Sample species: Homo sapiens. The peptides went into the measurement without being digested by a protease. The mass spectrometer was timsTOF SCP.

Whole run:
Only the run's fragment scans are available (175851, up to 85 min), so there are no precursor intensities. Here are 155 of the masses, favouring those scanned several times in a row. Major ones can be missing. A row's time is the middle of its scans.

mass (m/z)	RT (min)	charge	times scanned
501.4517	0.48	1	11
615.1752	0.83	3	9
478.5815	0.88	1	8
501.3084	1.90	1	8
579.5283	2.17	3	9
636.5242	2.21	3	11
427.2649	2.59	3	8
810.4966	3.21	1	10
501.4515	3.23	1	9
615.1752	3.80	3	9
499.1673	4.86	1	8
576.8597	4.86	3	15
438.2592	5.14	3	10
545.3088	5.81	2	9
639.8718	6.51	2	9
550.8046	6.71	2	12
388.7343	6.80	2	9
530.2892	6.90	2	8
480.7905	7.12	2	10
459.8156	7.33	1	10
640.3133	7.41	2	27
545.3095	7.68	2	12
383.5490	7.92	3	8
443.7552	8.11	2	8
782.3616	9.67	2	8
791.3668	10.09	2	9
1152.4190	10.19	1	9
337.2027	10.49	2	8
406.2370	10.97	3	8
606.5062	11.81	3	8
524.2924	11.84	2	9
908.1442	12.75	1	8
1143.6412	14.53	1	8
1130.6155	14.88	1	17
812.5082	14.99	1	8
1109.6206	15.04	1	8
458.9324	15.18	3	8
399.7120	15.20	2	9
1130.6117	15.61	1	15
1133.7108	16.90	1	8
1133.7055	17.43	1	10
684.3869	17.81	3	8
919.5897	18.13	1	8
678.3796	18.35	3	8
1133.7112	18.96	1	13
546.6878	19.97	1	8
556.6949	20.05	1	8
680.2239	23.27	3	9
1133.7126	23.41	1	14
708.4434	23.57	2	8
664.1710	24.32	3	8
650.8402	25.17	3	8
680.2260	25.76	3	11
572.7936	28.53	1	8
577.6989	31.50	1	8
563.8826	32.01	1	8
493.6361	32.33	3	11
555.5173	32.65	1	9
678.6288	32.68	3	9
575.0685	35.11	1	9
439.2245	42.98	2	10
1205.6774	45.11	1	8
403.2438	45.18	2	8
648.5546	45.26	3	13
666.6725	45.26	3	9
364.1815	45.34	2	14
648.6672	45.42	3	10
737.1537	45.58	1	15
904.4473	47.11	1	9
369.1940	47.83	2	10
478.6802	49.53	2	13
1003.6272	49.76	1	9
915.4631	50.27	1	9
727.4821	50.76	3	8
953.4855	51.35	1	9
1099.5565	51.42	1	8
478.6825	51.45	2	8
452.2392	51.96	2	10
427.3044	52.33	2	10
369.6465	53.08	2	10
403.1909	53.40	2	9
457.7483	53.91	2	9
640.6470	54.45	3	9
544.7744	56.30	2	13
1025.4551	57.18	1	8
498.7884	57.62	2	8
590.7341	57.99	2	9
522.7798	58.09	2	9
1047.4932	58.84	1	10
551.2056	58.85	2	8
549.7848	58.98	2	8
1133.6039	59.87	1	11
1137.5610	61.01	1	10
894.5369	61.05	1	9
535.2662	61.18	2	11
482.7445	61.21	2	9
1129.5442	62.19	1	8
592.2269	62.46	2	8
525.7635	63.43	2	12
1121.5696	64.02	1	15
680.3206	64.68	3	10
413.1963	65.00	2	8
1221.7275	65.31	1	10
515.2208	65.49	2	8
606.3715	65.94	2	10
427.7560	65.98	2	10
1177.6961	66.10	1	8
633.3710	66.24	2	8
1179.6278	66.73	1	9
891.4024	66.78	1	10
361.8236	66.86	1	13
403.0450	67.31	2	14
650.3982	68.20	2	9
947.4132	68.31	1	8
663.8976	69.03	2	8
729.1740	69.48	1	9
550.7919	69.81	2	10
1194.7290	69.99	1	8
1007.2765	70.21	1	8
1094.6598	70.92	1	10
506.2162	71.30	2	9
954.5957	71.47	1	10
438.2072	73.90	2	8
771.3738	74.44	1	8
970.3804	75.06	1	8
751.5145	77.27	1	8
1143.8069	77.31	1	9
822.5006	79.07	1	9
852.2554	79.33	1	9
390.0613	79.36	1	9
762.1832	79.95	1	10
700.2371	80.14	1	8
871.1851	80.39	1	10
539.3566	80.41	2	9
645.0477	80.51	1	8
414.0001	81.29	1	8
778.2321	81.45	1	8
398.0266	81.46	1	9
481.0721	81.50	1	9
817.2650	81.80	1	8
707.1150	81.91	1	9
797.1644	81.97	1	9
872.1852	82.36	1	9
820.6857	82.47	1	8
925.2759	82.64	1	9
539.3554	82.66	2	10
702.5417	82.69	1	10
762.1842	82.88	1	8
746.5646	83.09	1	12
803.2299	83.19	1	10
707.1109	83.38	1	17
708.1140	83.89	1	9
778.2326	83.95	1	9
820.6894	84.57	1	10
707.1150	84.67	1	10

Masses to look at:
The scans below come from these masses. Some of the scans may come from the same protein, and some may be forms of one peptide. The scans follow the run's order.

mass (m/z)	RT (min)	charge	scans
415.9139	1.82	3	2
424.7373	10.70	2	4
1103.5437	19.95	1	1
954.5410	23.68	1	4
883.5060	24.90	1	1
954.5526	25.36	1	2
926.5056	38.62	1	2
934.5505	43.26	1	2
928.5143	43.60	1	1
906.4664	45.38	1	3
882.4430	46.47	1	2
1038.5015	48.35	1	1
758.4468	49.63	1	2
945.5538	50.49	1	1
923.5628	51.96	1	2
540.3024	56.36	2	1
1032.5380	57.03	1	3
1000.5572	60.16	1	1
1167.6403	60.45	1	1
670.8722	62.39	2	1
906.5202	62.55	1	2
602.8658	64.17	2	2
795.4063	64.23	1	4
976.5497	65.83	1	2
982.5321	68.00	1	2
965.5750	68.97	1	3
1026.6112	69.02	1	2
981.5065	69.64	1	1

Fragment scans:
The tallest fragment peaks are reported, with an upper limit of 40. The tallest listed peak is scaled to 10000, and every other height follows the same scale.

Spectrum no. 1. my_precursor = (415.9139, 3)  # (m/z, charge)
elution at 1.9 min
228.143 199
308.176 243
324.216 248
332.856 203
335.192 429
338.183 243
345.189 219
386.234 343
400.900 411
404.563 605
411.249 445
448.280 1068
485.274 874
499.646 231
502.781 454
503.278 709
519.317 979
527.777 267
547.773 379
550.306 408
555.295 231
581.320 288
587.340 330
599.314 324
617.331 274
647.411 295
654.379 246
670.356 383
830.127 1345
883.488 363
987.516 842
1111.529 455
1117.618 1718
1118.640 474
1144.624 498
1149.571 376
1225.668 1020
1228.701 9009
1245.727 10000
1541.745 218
Call: KLNENKALTSK
Reliability: very high
Close rivals: none
Protein: Cysteine-rich PDZ-binding protein (CRIPT, Q9P021)
Ions assigned: y6++ = 324.216 | y3+ = 335.192 | y4+ = 448.280 | b4+ = 485.274 | y9++ = 502.781 | y5+ = 519.317 | b10++ = 550.306 | b5-H2O+ = 581.320 | b5+ = 599.314 | y6+ = 647.411 | y9-NH3+ = 987.516 | y10+ = 1117.618 | y10+ 13C = 1118.640 | prec+ = 1245.727

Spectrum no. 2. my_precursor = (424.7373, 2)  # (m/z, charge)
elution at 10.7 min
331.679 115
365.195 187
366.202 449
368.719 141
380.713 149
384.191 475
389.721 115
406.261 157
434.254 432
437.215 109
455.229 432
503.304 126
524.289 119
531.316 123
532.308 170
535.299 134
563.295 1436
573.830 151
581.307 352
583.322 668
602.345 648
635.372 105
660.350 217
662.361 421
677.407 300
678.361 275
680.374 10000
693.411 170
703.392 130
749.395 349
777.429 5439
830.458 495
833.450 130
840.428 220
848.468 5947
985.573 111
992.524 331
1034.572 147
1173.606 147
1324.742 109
Call: APPKAHEV
Reliability: very high
Close rivals: none
Protein: Alcohol dehydrogenase 1C (ADH1C, P00326) (or a close relative)
Ions assigned: b7++ = 366.202 | y3+ = 384.191 | internal PKAH = 434.254 | y4-H2O+ = 437.215 | y4+ = 455.229 | internal PKAHE = 563.295 | y5+ = 583.322 | b6+ = 602.345 | internal PPKAHE = 660.350 | y6-H2O+ = 662.361 | y6+ = 680.374 | y7+ = 777.429 | prec+ = 848.468

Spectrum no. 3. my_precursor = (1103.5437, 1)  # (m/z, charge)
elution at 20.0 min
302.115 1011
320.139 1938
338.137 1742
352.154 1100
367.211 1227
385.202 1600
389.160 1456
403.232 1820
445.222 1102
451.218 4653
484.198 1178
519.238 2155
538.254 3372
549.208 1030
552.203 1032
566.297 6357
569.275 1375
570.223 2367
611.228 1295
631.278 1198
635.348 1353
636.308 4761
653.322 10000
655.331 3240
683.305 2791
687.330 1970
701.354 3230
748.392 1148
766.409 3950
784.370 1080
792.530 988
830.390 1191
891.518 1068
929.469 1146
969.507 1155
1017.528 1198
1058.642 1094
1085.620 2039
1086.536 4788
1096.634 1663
Call: SSYISYQQK
Reliability: very high
Close rivals: none
Protein: CD99 antigen-like protein 2 (CD99L2, Q8TCZ2)
Ions assigned: b3+ = 338.137 | y3+ = 403.232 | b4+ = 451.218 | b5+ = 538.254 | y4+ = 566.297 | y5-NH3+ = 636.308 | y5+ = 653.322 | b6-H2O+ = 683.305 | y6-H2O+ = 748.392 | y6+ = 766.409 | y7+ = 929.469 | prec-NH3+ = 1086.536

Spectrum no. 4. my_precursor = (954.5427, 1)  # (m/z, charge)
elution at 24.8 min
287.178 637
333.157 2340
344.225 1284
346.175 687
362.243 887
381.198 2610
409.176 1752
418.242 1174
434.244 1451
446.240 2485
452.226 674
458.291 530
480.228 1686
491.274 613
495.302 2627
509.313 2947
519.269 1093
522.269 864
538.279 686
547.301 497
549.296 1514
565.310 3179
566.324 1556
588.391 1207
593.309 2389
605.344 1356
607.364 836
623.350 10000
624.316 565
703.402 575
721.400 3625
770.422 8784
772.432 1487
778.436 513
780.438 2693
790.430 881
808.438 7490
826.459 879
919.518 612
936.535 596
Call: AIFGGFKSK
Reliability: very high
Close rivals: none
Protein: Alcohol dehydrogenase 1C (ADH1C, P00326)
Ions assigned: y3-H2O+ = 344.225 | y3+ = 362.243 | a5+ = 418.242 | b5+ = 446.240 | y4+ = 509.313 | y5-NH3+ = 549.296 | a6+ = 565.310 | y5+ = 566.324 | b6+ = 593.309 | y6-H2O+ = 605.344 | y6+ = 623.350 | b7-H2O+ = 703.402 | b7+ = 721.400 | y7+ = 770.422 | a8+ = 780.438 | b8-H2O+ = 790.430 | b8+ = 808.438 | prec-H2O+ = 936.535

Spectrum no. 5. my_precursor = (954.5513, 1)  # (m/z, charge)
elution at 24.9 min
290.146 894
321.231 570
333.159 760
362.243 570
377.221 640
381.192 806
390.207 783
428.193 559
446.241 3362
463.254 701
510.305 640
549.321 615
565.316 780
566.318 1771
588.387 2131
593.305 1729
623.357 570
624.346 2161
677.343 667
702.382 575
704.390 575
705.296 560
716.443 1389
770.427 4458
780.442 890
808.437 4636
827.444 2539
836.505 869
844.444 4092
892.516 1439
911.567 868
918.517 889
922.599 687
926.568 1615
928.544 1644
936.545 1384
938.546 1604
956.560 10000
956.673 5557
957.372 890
Same precursor as scan 4 and at about the same time. Recurring here: scan 4's b5+, b6+, b8+, y3+, y5+, y6+ and y7+.
Call: AIFGGFKSK
Reliability: very high
Close rivals: none
Protein: Alcohol dehydrogenase 1C (ADH1C, P00326)
Ions assigned: y3+ = 362.243 | b5+ = 446.241 | y5-NH3+ = 549.321 | a6+ = 565.316 | y5+ = 566.318 | b6+ = 593.305 | y6+ = 623.357 | b7-NH3+ = 704.390 | y7+ = 770.427 | a8+ = 780.442 | b8+ = 808.437 | prec-H2O+ = 936.545

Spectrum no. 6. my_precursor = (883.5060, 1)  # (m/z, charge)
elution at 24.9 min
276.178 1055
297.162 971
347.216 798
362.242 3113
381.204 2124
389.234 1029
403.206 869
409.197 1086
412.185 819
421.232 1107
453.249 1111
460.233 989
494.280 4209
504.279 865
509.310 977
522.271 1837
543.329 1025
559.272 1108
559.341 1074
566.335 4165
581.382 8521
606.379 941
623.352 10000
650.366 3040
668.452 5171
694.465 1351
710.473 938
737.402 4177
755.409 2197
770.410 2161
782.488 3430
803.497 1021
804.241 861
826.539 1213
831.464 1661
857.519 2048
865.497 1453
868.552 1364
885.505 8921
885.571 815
Against scan 4, the neutral mass is about 71.04 Da lighter. Shared peaks include that scan's y3+, y4+, y5+, y6+ and y7+. Shifted by that mass: scan 4's b6+ to 522.271 (b5+ here), b7+ to 650.366 (b6+ here), b8+ to 737.402 (b7+ here).
Call: IFGGFKSK
Reliability: very high
Close rivals: none
Protein: Alcohol dehydrogenase 1C (ADH1C, P00326)
Ions assigned: y3+ = 362.242 | a5+ = 494.280 | y4+ = 509.310 | b5+ = 522.271 | y5+ = 566.335 | y6+ = 623.352 | b6+ = 650.366 | b7+ = 737.402 | y7+ = 770.410 | prec-H2O+ = 865.497

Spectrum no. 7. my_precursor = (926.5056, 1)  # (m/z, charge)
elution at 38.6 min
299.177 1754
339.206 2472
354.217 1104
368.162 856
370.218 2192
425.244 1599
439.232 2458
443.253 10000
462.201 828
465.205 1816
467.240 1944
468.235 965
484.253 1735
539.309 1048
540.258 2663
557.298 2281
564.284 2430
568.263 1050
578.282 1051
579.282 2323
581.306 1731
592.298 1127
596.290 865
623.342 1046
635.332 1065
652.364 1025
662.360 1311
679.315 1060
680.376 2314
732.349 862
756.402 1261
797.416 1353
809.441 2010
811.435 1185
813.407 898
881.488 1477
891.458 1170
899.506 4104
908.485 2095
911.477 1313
Call: GLQANPVEV
Reliability: very high
Close rivals: none
Protein: Insulin gene enhancer protein ISL-1 (ISL1, P61371)
Ions assigned: b3+ = 299.177 | b4+ = 370.218 | y4-H2O+ = 425.244 | y4+ = 443.253 | b5-NH3+ = 467.240 | b5-NH3+ 13C = 468.235 | b5+ = 484.253 | y5-NH3+ = 540.258 | y5+ = 557.298 | b6-NH3+ = 564.284 | b6+ = 581.306 | b7-H2O+ = 662.360 | b7+ = 680.376 | y7+ = 756.402 | b8+ = 809.441 | prec-H2O+ = 908.485

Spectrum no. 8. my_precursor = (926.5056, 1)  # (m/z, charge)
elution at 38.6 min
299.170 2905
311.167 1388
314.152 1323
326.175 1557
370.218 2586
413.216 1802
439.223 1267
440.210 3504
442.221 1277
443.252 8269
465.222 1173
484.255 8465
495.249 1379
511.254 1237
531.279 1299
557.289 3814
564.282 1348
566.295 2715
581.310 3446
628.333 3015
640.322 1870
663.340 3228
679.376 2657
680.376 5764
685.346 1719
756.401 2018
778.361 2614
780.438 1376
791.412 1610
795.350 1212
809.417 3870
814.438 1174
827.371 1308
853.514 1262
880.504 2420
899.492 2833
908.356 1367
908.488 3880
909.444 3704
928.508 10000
The same precursor as scan 7 and at about the same time. Recurring here: that scan's b3+, b4+, b5+, b6+, b7+, y4+, y5+ and y7+.
Call: GLQANPVEV
Reliability: very high
Close rivals: none
Protein: Insulin gene enhancer protein ISL-1 (ISL1, P61371)
Ions assigned: b3+ = 299.170 | internal QAN = 314.152 | internal PVE = 326.175 | b4+ = 370.218 | internal NPVE = 440.210 | y4+ = 443.252 | b5+ = 484.255 | y5+ = 557.289 | b6-NH3+ = 564.282 | b6+ = 581.310 | y6+ = 628.333 | b7-NH3+ = 663.340 | b7+ = 680.376 | y7+ = 756.401 | b8-H2O+ = 791.412 | b8+ = 809.417 | prec-H2O+ = 908.488

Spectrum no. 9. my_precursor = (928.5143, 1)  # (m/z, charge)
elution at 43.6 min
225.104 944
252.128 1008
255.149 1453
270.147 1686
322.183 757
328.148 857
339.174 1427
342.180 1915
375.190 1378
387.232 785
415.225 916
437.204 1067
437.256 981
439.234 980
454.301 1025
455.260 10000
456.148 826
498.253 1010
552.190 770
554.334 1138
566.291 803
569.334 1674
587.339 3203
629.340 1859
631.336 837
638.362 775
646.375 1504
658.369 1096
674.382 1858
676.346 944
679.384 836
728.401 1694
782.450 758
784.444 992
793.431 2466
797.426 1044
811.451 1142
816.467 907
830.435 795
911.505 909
Call: SLSSVLSHV
Reliability: very high
Close rivals: none
Protein: Dehydrogenase/reductase SDR family member 1 (DHRS1, Q96LJ7)
Ions assigned: internal SH = 225.104 | y2+ = 255.149 | y3+ = 342.180 | b4+ = 375.190 | internal LSSV = 387.232 | y4-H2O+ = 437.256 | y4+ = 455.260 | y5+ = 554.334 | b6-H2O+ = 569.334 | b6+ = 587.339 | a7+ = 646.375 | b7+ = 674.382 | y7+ = 728.401 | b8-H2O+ = 793.431 | b8+ = 811.451 | prec-NH3+ = 911.505

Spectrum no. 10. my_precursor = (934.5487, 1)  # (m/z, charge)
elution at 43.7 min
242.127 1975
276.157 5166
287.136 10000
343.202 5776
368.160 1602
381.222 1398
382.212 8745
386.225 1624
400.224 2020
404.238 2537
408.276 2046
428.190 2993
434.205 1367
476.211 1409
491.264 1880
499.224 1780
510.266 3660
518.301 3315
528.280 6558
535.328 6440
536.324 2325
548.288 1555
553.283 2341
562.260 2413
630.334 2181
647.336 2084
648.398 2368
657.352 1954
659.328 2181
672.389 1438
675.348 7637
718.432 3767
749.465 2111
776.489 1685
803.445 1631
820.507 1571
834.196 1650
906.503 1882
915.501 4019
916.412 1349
Call: GQTLQFKL
Reliability: very high
Close rivals: none
Protein: NHL repeat-containing protein 2 (NHLRC2, Q8NBF2)
Ions assigned: b3+ = 287.136 | internal QTL = 343.202 | b4-H2O+ = 382.212 | b4+ = 400.224 | b5-H2O+ = 510.266 | y4-NH3+ = 518.301 | b5+ = 528.280 | y4+ = 535.328 | y4+ 13C = 536.324 | b6+ = 675.348 | y6+ = 749.465 | b7+ = 803.445

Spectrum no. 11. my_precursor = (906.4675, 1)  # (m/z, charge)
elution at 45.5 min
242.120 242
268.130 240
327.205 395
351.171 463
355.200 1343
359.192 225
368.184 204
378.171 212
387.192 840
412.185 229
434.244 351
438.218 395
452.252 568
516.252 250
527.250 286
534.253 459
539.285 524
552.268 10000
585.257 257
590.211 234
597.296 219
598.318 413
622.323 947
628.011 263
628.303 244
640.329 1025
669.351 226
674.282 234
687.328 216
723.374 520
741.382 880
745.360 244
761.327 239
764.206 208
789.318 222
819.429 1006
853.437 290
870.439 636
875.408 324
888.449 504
Call: SPGLPSTTF
Reliability: very high
Close rivals: none
Protein: Regulation of nuclear pre-mRNA domain-containing protein 2 (RPRD2, Q5VT52)
Ions assigned: a4+ = 327.205 | b4+ = 355.200 | y3+ = 368.184 | internal PSTT = 387.192 | b5-H2O+ = 434.244 | b5+ = 452.252 | y5-H2O+ = 534.253 | b6+ = 539.285 | y5+ = 552.268 | b7-H2O+ = 622.323 | b7+ = 640.329 | b8-H2O+ = 723.374 | b8+ = 741.382 | y8+ = 819.429 | prec-H2O+ = 888.449

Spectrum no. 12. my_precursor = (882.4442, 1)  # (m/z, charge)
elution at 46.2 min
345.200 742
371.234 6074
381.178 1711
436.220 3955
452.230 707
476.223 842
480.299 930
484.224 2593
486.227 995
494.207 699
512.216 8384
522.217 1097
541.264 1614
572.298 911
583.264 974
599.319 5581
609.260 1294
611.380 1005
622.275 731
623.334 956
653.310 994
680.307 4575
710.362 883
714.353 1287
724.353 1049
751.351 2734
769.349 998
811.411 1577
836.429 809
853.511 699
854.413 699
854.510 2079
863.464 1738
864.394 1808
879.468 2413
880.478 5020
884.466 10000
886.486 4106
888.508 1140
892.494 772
Call: APDPMPAAL
Reliability: very high
Close rivals: none
Protein: Ribonucleoprotein PTB-binding 2 (RAVER2, Q9HCJ3)
Ions assigned: y4+ = 371.234 | b4+ = 381.178 | a5+ = 484.224 | b5-H2O+ = 494.207 | b5+ = 512.216 | y6+ = 599.319 | b6+ = 609.260 | b7+ = 680.307 | y7+ = 714.353 | b8+ = 751.351 | y8+ = 811.411

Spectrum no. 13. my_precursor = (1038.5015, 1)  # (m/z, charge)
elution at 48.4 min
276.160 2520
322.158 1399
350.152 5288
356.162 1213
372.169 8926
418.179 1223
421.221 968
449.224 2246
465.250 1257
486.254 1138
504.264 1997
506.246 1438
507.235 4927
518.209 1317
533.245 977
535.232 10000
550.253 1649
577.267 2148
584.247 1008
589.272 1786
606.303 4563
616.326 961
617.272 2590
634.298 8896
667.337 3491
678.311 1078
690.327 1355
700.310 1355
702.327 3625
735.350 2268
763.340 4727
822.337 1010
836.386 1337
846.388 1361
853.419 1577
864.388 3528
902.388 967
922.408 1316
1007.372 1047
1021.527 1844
Call: GQWYVETGV
Reliability: very high
Close rivals: none
Protein: Zinc finger and BTB domain-containing protein 37 (ZBTB37, Q5TC79)
Ions assigned: y3+ = 276.160 | internal WY-CO = 322.158 | internal WY = 350.152 | b3+ = 372.169 | internal WYV = 449.224 | y5-H2O+ = 486.254 | y5+ = 504.264 | a4+ = 507.235 | b4-NH3+ = 518.209 | b4+ = 535.232 | a5+ = 606.303 | b5-NH3+ = 617.272 | b5+ = 634.298 | y6+ = 667.337 | a6+ = 735.350 | b6+ = 763.340 | a7+ = 836.386 | b7-H2O+ = 846.388 | y7+ = 853.419 | b7+ = 864.388

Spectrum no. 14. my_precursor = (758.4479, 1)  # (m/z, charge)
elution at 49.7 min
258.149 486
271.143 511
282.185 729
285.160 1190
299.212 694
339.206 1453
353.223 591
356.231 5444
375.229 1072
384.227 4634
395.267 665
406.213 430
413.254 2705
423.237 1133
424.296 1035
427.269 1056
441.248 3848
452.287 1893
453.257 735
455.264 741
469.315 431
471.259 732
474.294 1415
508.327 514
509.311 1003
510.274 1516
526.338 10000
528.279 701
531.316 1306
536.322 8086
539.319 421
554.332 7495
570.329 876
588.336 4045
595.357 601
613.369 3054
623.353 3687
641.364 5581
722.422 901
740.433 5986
Call: GLGGVGLSV
Reliability: very high
Close rivals: none
Protein: Alcohol dehydrogenase 1C (ADH1C, P00326) (or a close relative)
Ions assigned: internal GLS = 258.149 | internal GGVG = 271.143 | b4+ = 285.160 | a5+ = 356.231 | y4+ = 375.229 | b5+ = 384.227 | a6+ = 413.254 | b6-H2O+ = 423.237 | b6+ = 441.248 | y5+ = 474.294 | a7+ = 526.338 | y6+ = 531.316 | b7-H2O+ = 536.322 | b7+ = 554.332 | y7-H2O+ = 570.329 | y7+ = 588.336 | a8+ = 613.369 | b8-H2O+ = 623.353 | b8+ = 641.364 | prec-H2O+ = 740.433

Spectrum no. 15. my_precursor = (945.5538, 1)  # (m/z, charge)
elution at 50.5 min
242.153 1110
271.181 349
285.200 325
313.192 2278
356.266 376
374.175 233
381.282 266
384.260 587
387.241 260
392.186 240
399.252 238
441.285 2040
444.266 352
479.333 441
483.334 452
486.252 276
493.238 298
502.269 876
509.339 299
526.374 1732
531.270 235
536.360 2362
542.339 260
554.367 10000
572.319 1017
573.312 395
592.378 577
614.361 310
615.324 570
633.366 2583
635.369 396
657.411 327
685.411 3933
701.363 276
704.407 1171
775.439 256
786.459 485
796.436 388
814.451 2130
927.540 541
Call: GLAAKLMEL
Reliability: very high
Close rivals: none
Protein: N-alpha-acetyltransferase 20 (NAA20, P61599)
Ions assigned: b3+ = 242.153 | internal AAK = 271.181 | b4+ = 313.192 | y3-H2O+ = 374.175 | internal LAAK = 384.260 | y3+ = 392.186 | b5+ = 441.285 | internal AKLM = 444.266 | internal KLME = 502.269 | a6+ = 526.374 | b6-H2O+ = 536.360 | b6+ = 554.367 | y5+ = 633.366 | a7+ = 657.411 | b7+ = 685.411 | y6+ = 704.407 | y7+ = 775.439 | a8+ = 786.459 | b8-H2O+ = 796.436 | b8+ = 814.451 | prec-H2O+ = 927.540

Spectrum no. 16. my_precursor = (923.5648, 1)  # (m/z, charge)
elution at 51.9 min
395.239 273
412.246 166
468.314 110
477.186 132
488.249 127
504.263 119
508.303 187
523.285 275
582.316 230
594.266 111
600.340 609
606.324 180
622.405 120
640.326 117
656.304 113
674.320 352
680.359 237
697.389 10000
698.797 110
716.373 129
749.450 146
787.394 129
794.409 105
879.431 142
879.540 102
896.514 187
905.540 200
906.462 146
Call: LIPPSLQGV
Reliability: high
Close rivals: none
Protein: Patatin-like phospholipase domain-containing protein 2 (PNPLA2, Q96AD5)
Ions assigned: b5+ = 508.303 | internal PPSLQ = 523.285 | y6-H2O+ = 582.316 | y6+ = 600.340 | y7-NH3+ = 680.359 | y7+ = 697.389 | b7+ = 749.450 | prec-H2O+ = 905.540

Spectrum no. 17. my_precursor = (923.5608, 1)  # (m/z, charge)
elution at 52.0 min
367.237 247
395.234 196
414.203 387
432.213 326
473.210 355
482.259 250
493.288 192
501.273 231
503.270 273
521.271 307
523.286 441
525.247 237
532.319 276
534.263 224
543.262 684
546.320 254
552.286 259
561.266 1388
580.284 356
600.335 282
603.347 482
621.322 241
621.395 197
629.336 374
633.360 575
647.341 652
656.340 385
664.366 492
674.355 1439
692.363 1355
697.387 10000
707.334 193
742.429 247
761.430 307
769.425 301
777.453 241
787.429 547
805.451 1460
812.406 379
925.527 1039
Call: LIPPSLQGV
Reliability: high
Close rivals: LLPPGQVSL [very low]
More than one sequence is compatible with the scan.
Protein: Patatin-like phospholipase domain-containing protein 2 (PNPLA2, Q96AD5)
Ions assigned (top candidate): internal IPPS = 395.234 | y5+ = 503.270 | internal PPSLQ = 523.286 | y6+ = 600.335 | b6+ = 621.395 | y7+ = 697.387

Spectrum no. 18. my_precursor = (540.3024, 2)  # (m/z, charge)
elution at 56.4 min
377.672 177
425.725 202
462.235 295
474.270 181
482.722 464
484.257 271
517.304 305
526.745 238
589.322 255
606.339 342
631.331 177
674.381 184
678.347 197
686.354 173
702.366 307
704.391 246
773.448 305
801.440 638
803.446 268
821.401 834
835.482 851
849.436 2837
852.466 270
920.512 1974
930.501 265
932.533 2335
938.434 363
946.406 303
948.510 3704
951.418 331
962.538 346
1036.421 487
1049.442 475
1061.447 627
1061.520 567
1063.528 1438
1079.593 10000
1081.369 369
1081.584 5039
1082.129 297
Call: FPTKPMFVI
Reliability: very high
Close rivals: none
Protein: Phospholipid phosphatase 5 (PLPP5, Q8NEB5)
Ions assigned: b4+ = 474.270 | y5+ = 606.339 | a6+ = 674.381 | b6+ = 702.366 | y7+ = 835.482 | b7+ = 849.436 | a8+ = 920.512 | b8-H2O+ = 930.501 | y8+ = 932.533 | b8+ = 948.510 | prec+ = 1079.593

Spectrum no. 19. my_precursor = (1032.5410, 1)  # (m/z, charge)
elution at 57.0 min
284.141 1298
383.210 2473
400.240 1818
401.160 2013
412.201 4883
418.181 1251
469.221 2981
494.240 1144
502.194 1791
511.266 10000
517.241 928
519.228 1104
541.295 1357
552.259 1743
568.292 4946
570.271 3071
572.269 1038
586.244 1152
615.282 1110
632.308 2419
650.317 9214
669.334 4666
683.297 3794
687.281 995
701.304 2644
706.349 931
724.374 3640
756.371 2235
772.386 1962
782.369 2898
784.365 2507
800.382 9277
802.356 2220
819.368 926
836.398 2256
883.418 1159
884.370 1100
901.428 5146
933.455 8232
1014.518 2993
Call: VPWQGTMTL
Reliability: very high
Close rivals: none
Protein: Cystatin-C (CST3, P01034)
Ions assigned: internal PW = 284.141 | b3+ = 383.210 | internal PWQ = 412.201 | internal QGTM = 418.181 | internal PWQG = 469.221 | b4-NH3+ = 494.240 | b4+ = 511.266 | b5+ = 568.292 | internal PWQGT = 570.271 | y6-H2O+ = 632.308 | y6+ = 650.317 | b6+ = 669.334 | internal PWQGTM = 701.304 | a7+ = 772.386 | b7-H2O+ = 782.369 | b7+ = 800.382 | y7-NH3+ = 819.368 | y7+ = 836.398 | b8-H2O+ = 883.418 | b8+ = 901.428 | y8+ = 933.455 | prec-H2O+ = 1014.518

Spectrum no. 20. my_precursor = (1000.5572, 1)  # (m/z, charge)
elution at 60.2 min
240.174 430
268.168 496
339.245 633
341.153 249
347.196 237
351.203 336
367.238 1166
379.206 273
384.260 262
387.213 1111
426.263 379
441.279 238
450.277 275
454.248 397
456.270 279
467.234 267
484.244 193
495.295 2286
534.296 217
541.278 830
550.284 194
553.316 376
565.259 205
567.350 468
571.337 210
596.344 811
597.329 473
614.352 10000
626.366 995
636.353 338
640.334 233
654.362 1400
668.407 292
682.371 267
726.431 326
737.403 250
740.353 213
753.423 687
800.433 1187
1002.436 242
Call: SLWPGIVQT
Reliability: very high
Close rivals: none
Protein: Dehydrogenase/reductase SDR family member 1 (DHRS1, Q96LJ7)
Ions assigned: internal PGI = 268.168 | y3+ = 347.196 | internal PGIV = 367.238 | b3+ = 387.213 | internal LWPG = 454.248 | b4+ = 484.244 | internal PGIVQ = 495.295 | b5+ = 541.278 | y6-H2O+ = 596.344 | y6-NH3+ = 597.329 | y6+ = 614.352 | a6+ = 626.366 | b6-H2O+ = 636.353 | b6+ = 654.362 | b7+ = 753.423 | y7+ = 800.433

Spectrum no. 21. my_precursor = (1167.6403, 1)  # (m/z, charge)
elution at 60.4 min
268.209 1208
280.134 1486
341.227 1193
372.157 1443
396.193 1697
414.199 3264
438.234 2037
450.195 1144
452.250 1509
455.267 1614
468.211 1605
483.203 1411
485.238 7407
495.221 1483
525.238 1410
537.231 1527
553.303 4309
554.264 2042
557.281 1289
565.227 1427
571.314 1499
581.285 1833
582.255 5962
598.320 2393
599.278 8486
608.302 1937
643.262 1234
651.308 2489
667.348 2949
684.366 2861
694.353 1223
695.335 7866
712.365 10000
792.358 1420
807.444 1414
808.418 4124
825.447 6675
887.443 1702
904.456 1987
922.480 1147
Call: NLAGENILNPL
Reliability: high
Close rivals: none
Protein: Epimerase family protein SDR39U1 (SDR39U1, Q9NRG7)
Ions assigned: internal AGEN = 372.157 | internal GENI = 414.199 | internal NILN = 455.267 | b5-NH3+ = 468.211 | b5+ = 485.238 | b6-H2O+ = 581.285 | b6-NH3+ = 582.255 | b6+ = 599.278 | a7+ = 684.366 | b7-H2O+ = 694.353 | b7-NH3+ = 695.335 | b7+ = 712.365 | b8-H2O+ = 807.444 | b8-NH3+ = 808.418 | b8+ = 825.447 | b9-NH3+ = 922.480

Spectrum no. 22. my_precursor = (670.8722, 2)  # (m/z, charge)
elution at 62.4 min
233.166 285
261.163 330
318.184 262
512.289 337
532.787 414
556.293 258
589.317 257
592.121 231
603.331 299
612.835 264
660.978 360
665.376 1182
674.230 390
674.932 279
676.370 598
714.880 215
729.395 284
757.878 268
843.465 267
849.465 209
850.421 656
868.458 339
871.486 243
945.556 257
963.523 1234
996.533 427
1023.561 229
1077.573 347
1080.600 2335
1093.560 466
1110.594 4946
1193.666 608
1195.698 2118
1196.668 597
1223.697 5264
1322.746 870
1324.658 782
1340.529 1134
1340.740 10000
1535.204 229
Call: FLGPLHPSFNLV
Reliability: very high
Close rivals: none
Protein: Patatin-like phospholipase domain-containing protein 2 (PNPLA2, Q96AD5)
Ions assigned: a2+ = 233.166 | b2+ = 261.163 | b3+ = 318.184 | y9++ = 512.289 | b11-H2O++ = 603.331 | b6+ = 665.376 | y6+ = 676.370 | b8+ = 849.465 | b9+ = 996.533 | y9+ = 1023.561 | y10+ = 1080.600 | b10-NH3+ = 1093.560 | b10+ = 1110.594 | y11+ = 1193.666 | b11+ = 1223.697 | prec+ = 1340.740

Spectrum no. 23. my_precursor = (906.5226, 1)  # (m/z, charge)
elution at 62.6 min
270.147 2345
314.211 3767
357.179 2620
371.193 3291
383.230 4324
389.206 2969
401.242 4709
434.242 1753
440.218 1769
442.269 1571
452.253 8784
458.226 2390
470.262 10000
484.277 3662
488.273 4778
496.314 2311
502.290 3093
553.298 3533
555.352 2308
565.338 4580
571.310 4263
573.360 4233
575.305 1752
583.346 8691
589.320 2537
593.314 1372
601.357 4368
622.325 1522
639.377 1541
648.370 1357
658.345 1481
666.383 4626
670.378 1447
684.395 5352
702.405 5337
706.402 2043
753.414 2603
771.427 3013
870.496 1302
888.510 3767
Call: SILSSLTSV
Reliability: very high
Close rivals: none
Protein: Regulation of nuclear pre-mRNA domain-containing protein 2 (RPRD2, Q5VT52)
Ions assigned: b3+ = 314.211 | b4-H2O+ = 383.230 | internal SSLT = 389.206 | b4+ = 401.242 | b5-H2O+ = 470.262 | b5+ = 488.273 | a6+ = 573.360 | y6-H2O+ = 575.305 | b6-H2O+ = 583.346 | y6+ = 593.314 | b6+ = 601.357 | b7-H2O+ = 684.395 | b7+ = 702.405 | y7+ = 706.402 | b8-H2O+ = 771.427 | prec-H2O+ = 888.510

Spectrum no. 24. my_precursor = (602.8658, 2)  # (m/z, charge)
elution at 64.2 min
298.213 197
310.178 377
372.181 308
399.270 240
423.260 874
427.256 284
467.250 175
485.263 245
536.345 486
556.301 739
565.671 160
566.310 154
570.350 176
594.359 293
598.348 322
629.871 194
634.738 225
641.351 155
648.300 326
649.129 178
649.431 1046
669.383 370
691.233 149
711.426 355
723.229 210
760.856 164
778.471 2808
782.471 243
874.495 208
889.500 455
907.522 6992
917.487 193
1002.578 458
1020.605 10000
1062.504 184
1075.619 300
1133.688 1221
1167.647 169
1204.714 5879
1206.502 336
Call: ALIEELLLYK
Reliability: very high
Close rivals: none
Protein: Regulation of nuclear pre-mRNA domain-containing protein 2 (RPRD2, Q5VT52)
Ions assigned: b3+ = 298.213 | y2+ = 310.178 | internal IEE = 372.181 | y3+ = 423.260 | b4+ = 427.256 | internal LIEE = 485.263 | y4+ = 536.345 | b5+ = 556.301 | prec-NH3++ = 594.359 | y5+ = 649.431 | b6+ = 669.383 | y6+ = 778.471 | b7+ = 782.471 | y7-H2O+ = 889.500 | y7+ = 907.522 | y8-H2O+ = 1002.578 | y8+ = 1020.605 | y9+ = 1133.688 | prec+ = 1204.714

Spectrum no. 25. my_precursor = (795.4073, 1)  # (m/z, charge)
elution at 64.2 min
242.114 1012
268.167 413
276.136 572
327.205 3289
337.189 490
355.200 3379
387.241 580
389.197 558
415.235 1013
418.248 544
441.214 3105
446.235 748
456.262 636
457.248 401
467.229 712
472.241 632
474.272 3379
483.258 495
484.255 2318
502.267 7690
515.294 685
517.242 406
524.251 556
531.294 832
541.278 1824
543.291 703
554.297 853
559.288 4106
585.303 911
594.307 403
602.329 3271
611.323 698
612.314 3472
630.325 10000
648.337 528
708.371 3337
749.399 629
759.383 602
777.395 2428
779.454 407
Call: SPGLFGAF
Reliability: high
Close rivals: PSGIFGAF [very low]
More than one sequence is compatible with the scan.
Protein: Regulation of nuclear pre-mRNA domain-containing protein 2 (RPRD2, Q5VT52)
Ions assigned (top candidate): b3+ = 242.114 | internal PGL = 268.167 | y3-H2O+ = 276.136 | a4+ = 327.205 | b4-H2O+ = 337.189 | b4+ = 355.200 | internal PGLF = 415.235 | y4+ = 441.214 | a5+ = 474.272 | b5-H2O+ = 484.255 | b5+ = 502.267 | a6+ = 531.294 | b6-H2O+ = 541.278 | internal PGLFGA = 543.291 | y5+ = 554.297 | b6+ = 559.288 | a7+ = 602.329 | y6+ = 611.323 | b7-H2O+ = 612.314 | b7+ = 630.325 | y7+ = 708.371 | prec-H2O+ = 777.395

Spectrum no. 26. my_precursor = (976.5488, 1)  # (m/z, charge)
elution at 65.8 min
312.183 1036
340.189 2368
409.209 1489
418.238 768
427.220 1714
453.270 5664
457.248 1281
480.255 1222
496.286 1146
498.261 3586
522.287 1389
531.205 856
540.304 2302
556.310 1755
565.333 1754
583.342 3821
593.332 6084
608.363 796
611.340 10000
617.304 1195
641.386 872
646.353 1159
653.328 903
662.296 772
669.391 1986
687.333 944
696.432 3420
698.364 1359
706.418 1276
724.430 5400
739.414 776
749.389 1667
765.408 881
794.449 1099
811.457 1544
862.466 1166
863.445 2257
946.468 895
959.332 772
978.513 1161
Call: LPLESALSF
Reliability: very high
Close rivals: none
Protein: Patatin-like phospholipase domain-containing protein 2 (PNPLA2, Q96AD5)
Ions assigned: internal PLE = 340.189 | internal PLES = 427.220 | b4+ = 453.270 | internal PLESA = 498.261 | b5-H2O+ = 522.287 | b5+ = 540.304 | a6+ = 583.342 | b6-H2O+ = 593.332 | b6+ = 611.340 | a7+ = 696.432 | b7-H2O+ = 706.418 | b7+ = 724.430 | b8+ = 811.457 | y8+ = 863.445

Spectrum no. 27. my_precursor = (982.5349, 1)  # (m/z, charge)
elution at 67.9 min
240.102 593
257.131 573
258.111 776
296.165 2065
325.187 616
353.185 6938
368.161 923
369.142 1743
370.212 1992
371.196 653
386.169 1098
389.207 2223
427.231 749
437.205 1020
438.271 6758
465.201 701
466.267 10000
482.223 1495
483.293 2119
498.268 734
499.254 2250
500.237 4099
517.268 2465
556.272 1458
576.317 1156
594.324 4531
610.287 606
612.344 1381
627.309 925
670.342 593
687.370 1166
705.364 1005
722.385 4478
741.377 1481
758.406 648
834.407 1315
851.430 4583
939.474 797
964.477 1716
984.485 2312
Call: [-17.0265]-QLAGLQQEL
Reliability: very high
Close rivals: none
Protein: SUN domain-containing protein 2 (SUN2, Q9UH99)
Ions assigned: internal QE-H2O = 240.102 | internal QE = 258.111 | b3+ = 296.165 | a4+ = 325.187 | b4+ = 353.185 | internal QQE-H2O = 368.161 | internal LQQ = 370.212 | y3-H2O+ = 371.196 | internal QQE = 386.169 | y3+ = 389.207 | internal GLQQ = 427.231 | a5+ = 438.271 | b5+ = 466.267 | y4-H2O+ = 499.254 | y4-NH3+ = 500.237 | y4+ = 517.268 | b6-H2O+ = 576.317 | b6+ = 594.324 | y5-H2O+ = 612.344 | y6-NH3+ = 670.342 | y6+ = 687.370 | b7-NH3+ = 705.364 | b7+ = 722.385 | y7-NH3+ = 741.377 | y7+ = 758.406 | b8-NH3+ = 834.407 | b8+ = 851.430

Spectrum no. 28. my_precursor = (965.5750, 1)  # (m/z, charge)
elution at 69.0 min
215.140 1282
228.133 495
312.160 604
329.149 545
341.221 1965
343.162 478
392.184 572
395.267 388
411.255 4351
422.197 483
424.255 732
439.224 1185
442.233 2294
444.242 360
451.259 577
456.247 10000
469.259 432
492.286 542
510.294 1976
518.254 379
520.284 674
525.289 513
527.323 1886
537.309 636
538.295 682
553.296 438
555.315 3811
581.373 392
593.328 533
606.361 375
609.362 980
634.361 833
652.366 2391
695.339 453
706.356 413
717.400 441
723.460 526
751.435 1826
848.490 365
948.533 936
Call: NLLDVPVPV
Reliability: very high
Close rivals: none
Protein: Dynamin-1-like protein (DNM1L, O00429)
Ions assigned: y2+ = 215.140 | b2+ = 228.133 | internal DVP = 312.160 | b3+ = 341.221 | y4+ = 411.255 | b4-NH3+ = 439.224 | b4+ = 456.247 | a5+ = 527.323 | b5-H2O+ = 537.309 | b5-NH3+ = 538.295 | b5+ = 555.315 | b6-H2O+ = 634.361 | b6+ = 652.366 | b7+ = 751.435 | b8+ = 848.490 | prec-NH3+ = 948.533

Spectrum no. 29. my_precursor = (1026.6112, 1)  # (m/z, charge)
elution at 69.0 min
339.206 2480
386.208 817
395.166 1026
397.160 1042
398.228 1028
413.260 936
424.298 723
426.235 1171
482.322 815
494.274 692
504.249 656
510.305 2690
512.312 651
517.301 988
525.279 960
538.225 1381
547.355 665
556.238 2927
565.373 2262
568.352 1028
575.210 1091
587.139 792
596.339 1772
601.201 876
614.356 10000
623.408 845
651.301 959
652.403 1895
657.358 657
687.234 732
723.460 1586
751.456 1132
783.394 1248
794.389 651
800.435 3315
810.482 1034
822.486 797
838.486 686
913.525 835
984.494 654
Call: ILWPIQSGI
Reliability: very high
Close rivals: none
Protein: NAD(P)H dehydrogenase [quinone] 1 (NQO1, P15559)
Ions assigned: internal PIQ = 339.206 | y4-H2O+ = 386.208 | b3+ = 413.260 | internal PIQS = 426.235 | a4+ = 482.322 | b4+ = 510.305 | y5+ = 517.301 | internal WPIQ = 525.279 | y6-H2O+ = 596.339 | y6+ = 614.356 | b5+ = 623.408 | a6+ = 723.460 | b6+ = 751.456 | y7-NH3+ = 783.394 | y7+ = 800.435 | a7+ = 810.482 | b7+ = 838.486 | y8+ = 913.525

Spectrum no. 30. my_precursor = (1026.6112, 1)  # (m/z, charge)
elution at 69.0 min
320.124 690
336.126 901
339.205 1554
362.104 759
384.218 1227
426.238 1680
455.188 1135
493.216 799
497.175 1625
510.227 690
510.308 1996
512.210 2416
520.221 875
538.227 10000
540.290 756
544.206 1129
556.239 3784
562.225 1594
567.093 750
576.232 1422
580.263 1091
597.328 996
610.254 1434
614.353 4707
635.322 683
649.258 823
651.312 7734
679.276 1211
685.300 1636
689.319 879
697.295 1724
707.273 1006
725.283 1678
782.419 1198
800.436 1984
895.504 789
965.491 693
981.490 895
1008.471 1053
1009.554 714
Same precursor as scan 29 and at about the same time. Shared peaks include that scan's b4+, y6+ and y7+.
Call: ILWPIQSGI
Reliability: very high
Close rivals: none
Protein: NAD(P)H dehydrogenase [quinone] 1 (NQO1, P15559)
Ions assigned: b4+ = 510.308 | y6-NH3+ = 597.328 | y6+ = 614.353 | y7-H2O+ = 782.419 | y7+ = 800.436 | b8+ = 895.504 | prec-NH3+ = 1009.554

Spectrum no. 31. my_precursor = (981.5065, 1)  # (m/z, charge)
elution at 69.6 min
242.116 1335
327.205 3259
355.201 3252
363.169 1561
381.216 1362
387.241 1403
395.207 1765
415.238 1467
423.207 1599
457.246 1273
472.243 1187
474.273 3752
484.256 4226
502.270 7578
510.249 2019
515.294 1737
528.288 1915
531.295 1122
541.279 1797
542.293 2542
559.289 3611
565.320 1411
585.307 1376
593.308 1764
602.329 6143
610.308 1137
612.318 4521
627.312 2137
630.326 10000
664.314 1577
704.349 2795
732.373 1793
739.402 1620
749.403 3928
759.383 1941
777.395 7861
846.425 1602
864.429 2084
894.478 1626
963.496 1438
Compared with scan 25, this peptide measures about 186.10 Da heavier. Recurring here: that scan's b3+, b4+, b5+, b6+ and b7+. Moved by the same mass: that scan's y4+ to 627.312 (y6+ here), y7+ to 894.478 (y9+ here).
Call: SPGLFGAFSV
Reliability: very high
Close rivals: none
Protein: Regulation of nuclear pre-mRNA domain-containing protein 2 (RPRD2, Q5VT52)
Ions assigned: b3+ = 242.116 | a4+ = 327.205 | b4+ = 355.201 | internal GAFS = 363.169 | internal PGLF = 415.238 | internal FGAF = 423.207 | a5+ = 474.273 | b5-H2O+ = 484.256 | b5+ = 502.270 | a6+ = 531.295 | b6-H2O+ = 541.279 | b6+ = 559.289 | a7+ = 602.329 | b7-H2O+ = 612.318 | y6+ = 627.312 | b7+ = 630.326 | a8+ = 749.403 | b8-H2O+ = 759.383 | b8+ = 777.395 | b9-H2O+ = 846.425 | b9+ = 864.429 | y9+ = 894.478 | prec-H2O+ = 963.496

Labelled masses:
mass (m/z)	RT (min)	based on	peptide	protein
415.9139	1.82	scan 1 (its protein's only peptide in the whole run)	KLNENKALTSK	CRIPT (rests on one peptide)
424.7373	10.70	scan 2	APPKAHEV	ADH1C (or a close relative)
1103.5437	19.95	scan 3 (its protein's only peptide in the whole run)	SSYISYQQK	CD99L2 (rests on one peptide)
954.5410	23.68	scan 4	AIFGGFKSK	ADH1C
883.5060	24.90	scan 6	IFGGFKSK	ADH1C
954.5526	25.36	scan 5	AIFGGFKSK	ADH1C
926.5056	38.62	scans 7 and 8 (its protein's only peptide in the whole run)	GLQANPVEV	ISL1 (rests on one peptide)
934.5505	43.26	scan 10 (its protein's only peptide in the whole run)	GQTLQFKL	NHLRC2 (rests on one peptide)
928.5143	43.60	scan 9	SLSSVLSHV	DHRS1
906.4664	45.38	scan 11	SPGLPSTTF	RPRD2
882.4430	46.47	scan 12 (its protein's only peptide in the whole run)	APDPMPAAL	RAVER2 (rests on one peptide)
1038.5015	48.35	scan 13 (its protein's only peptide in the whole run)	GQWYVETGV	ZBTB37 (rests on one peptide)
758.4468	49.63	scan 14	GLGGVGLSV	ADH1C (or a close relative)
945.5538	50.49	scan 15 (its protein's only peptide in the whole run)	GLAAKLMEL	NAA20 (rests on one peptide)
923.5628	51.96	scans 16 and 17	LIPPSLQGV	PNPLA2
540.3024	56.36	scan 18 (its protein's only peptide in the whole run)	FPTKPMFVI	PLPP5 (rests on one peptide)
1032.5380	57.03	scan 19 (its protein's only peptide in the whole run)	VPWQGTMTL	CST3 (rests on one peptide)
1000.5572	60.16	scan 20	SLWPGIVQT	DHRS1
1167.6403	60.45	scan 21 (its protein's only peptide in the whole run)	NLAGENILNPL	SDR39U1 (rests on one peptide)
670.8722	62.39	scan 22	FLGPLHPSFNLV	PNPLA2
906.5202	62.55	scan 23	SILSSLTSV	RPRD2
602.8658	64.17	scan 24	ALIEELLLYK	RPRD2
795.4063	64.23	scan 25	SPGLFGAF	RPRD2
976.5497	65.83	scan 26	LPLESALSF	PNPLA2
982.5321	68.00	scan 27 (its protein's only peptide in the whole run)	[-17.0265]-QLAGLQQEL	SUN2 (rests on one peptide)
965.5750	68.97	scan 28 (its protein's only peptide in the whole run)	NLLDVPVPV	DNM1L (rests on one peptide)
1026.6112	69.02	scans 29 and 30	ILWPIQSGI	NQO1
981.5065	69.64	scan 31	SPGLFGAFSV	RPRD2

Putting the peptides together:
- Scans 2, 4, 5, 6 and 14: 4 peptides of Alcohol dehydrogenase 1C (ADH1C, P00326). These scans cover residues 30-37, 200-208 and 318-326 of its 375 residues. 2 of the peptides could also come from a close relative.
- Scans 9 and 20: 2 peptides of Dehydrogenase/reductase SDR family member 1 (DHRS1, Q96LJ7). These scans cover residues 190-198 and 277-285 of its 313 residues.
- Scans 11, 23, 24, 25 and 31: 5 peptides of Regulation of nuclear pre-mRNA domain-containing protein 2 (RPRD2, Q5VT52). These scans cover residues 192-201, 458-466, 614-622 and 909-918 of its 1461 residues.
- Scans 16, 17, 22 and 26: 3 peptides of Patatin-like phospholipase domain-containing protein 2 (PNPLA2, Q96AD5). These scans cover residues 80-91, 154-162 and 340-348 of its 504 residues.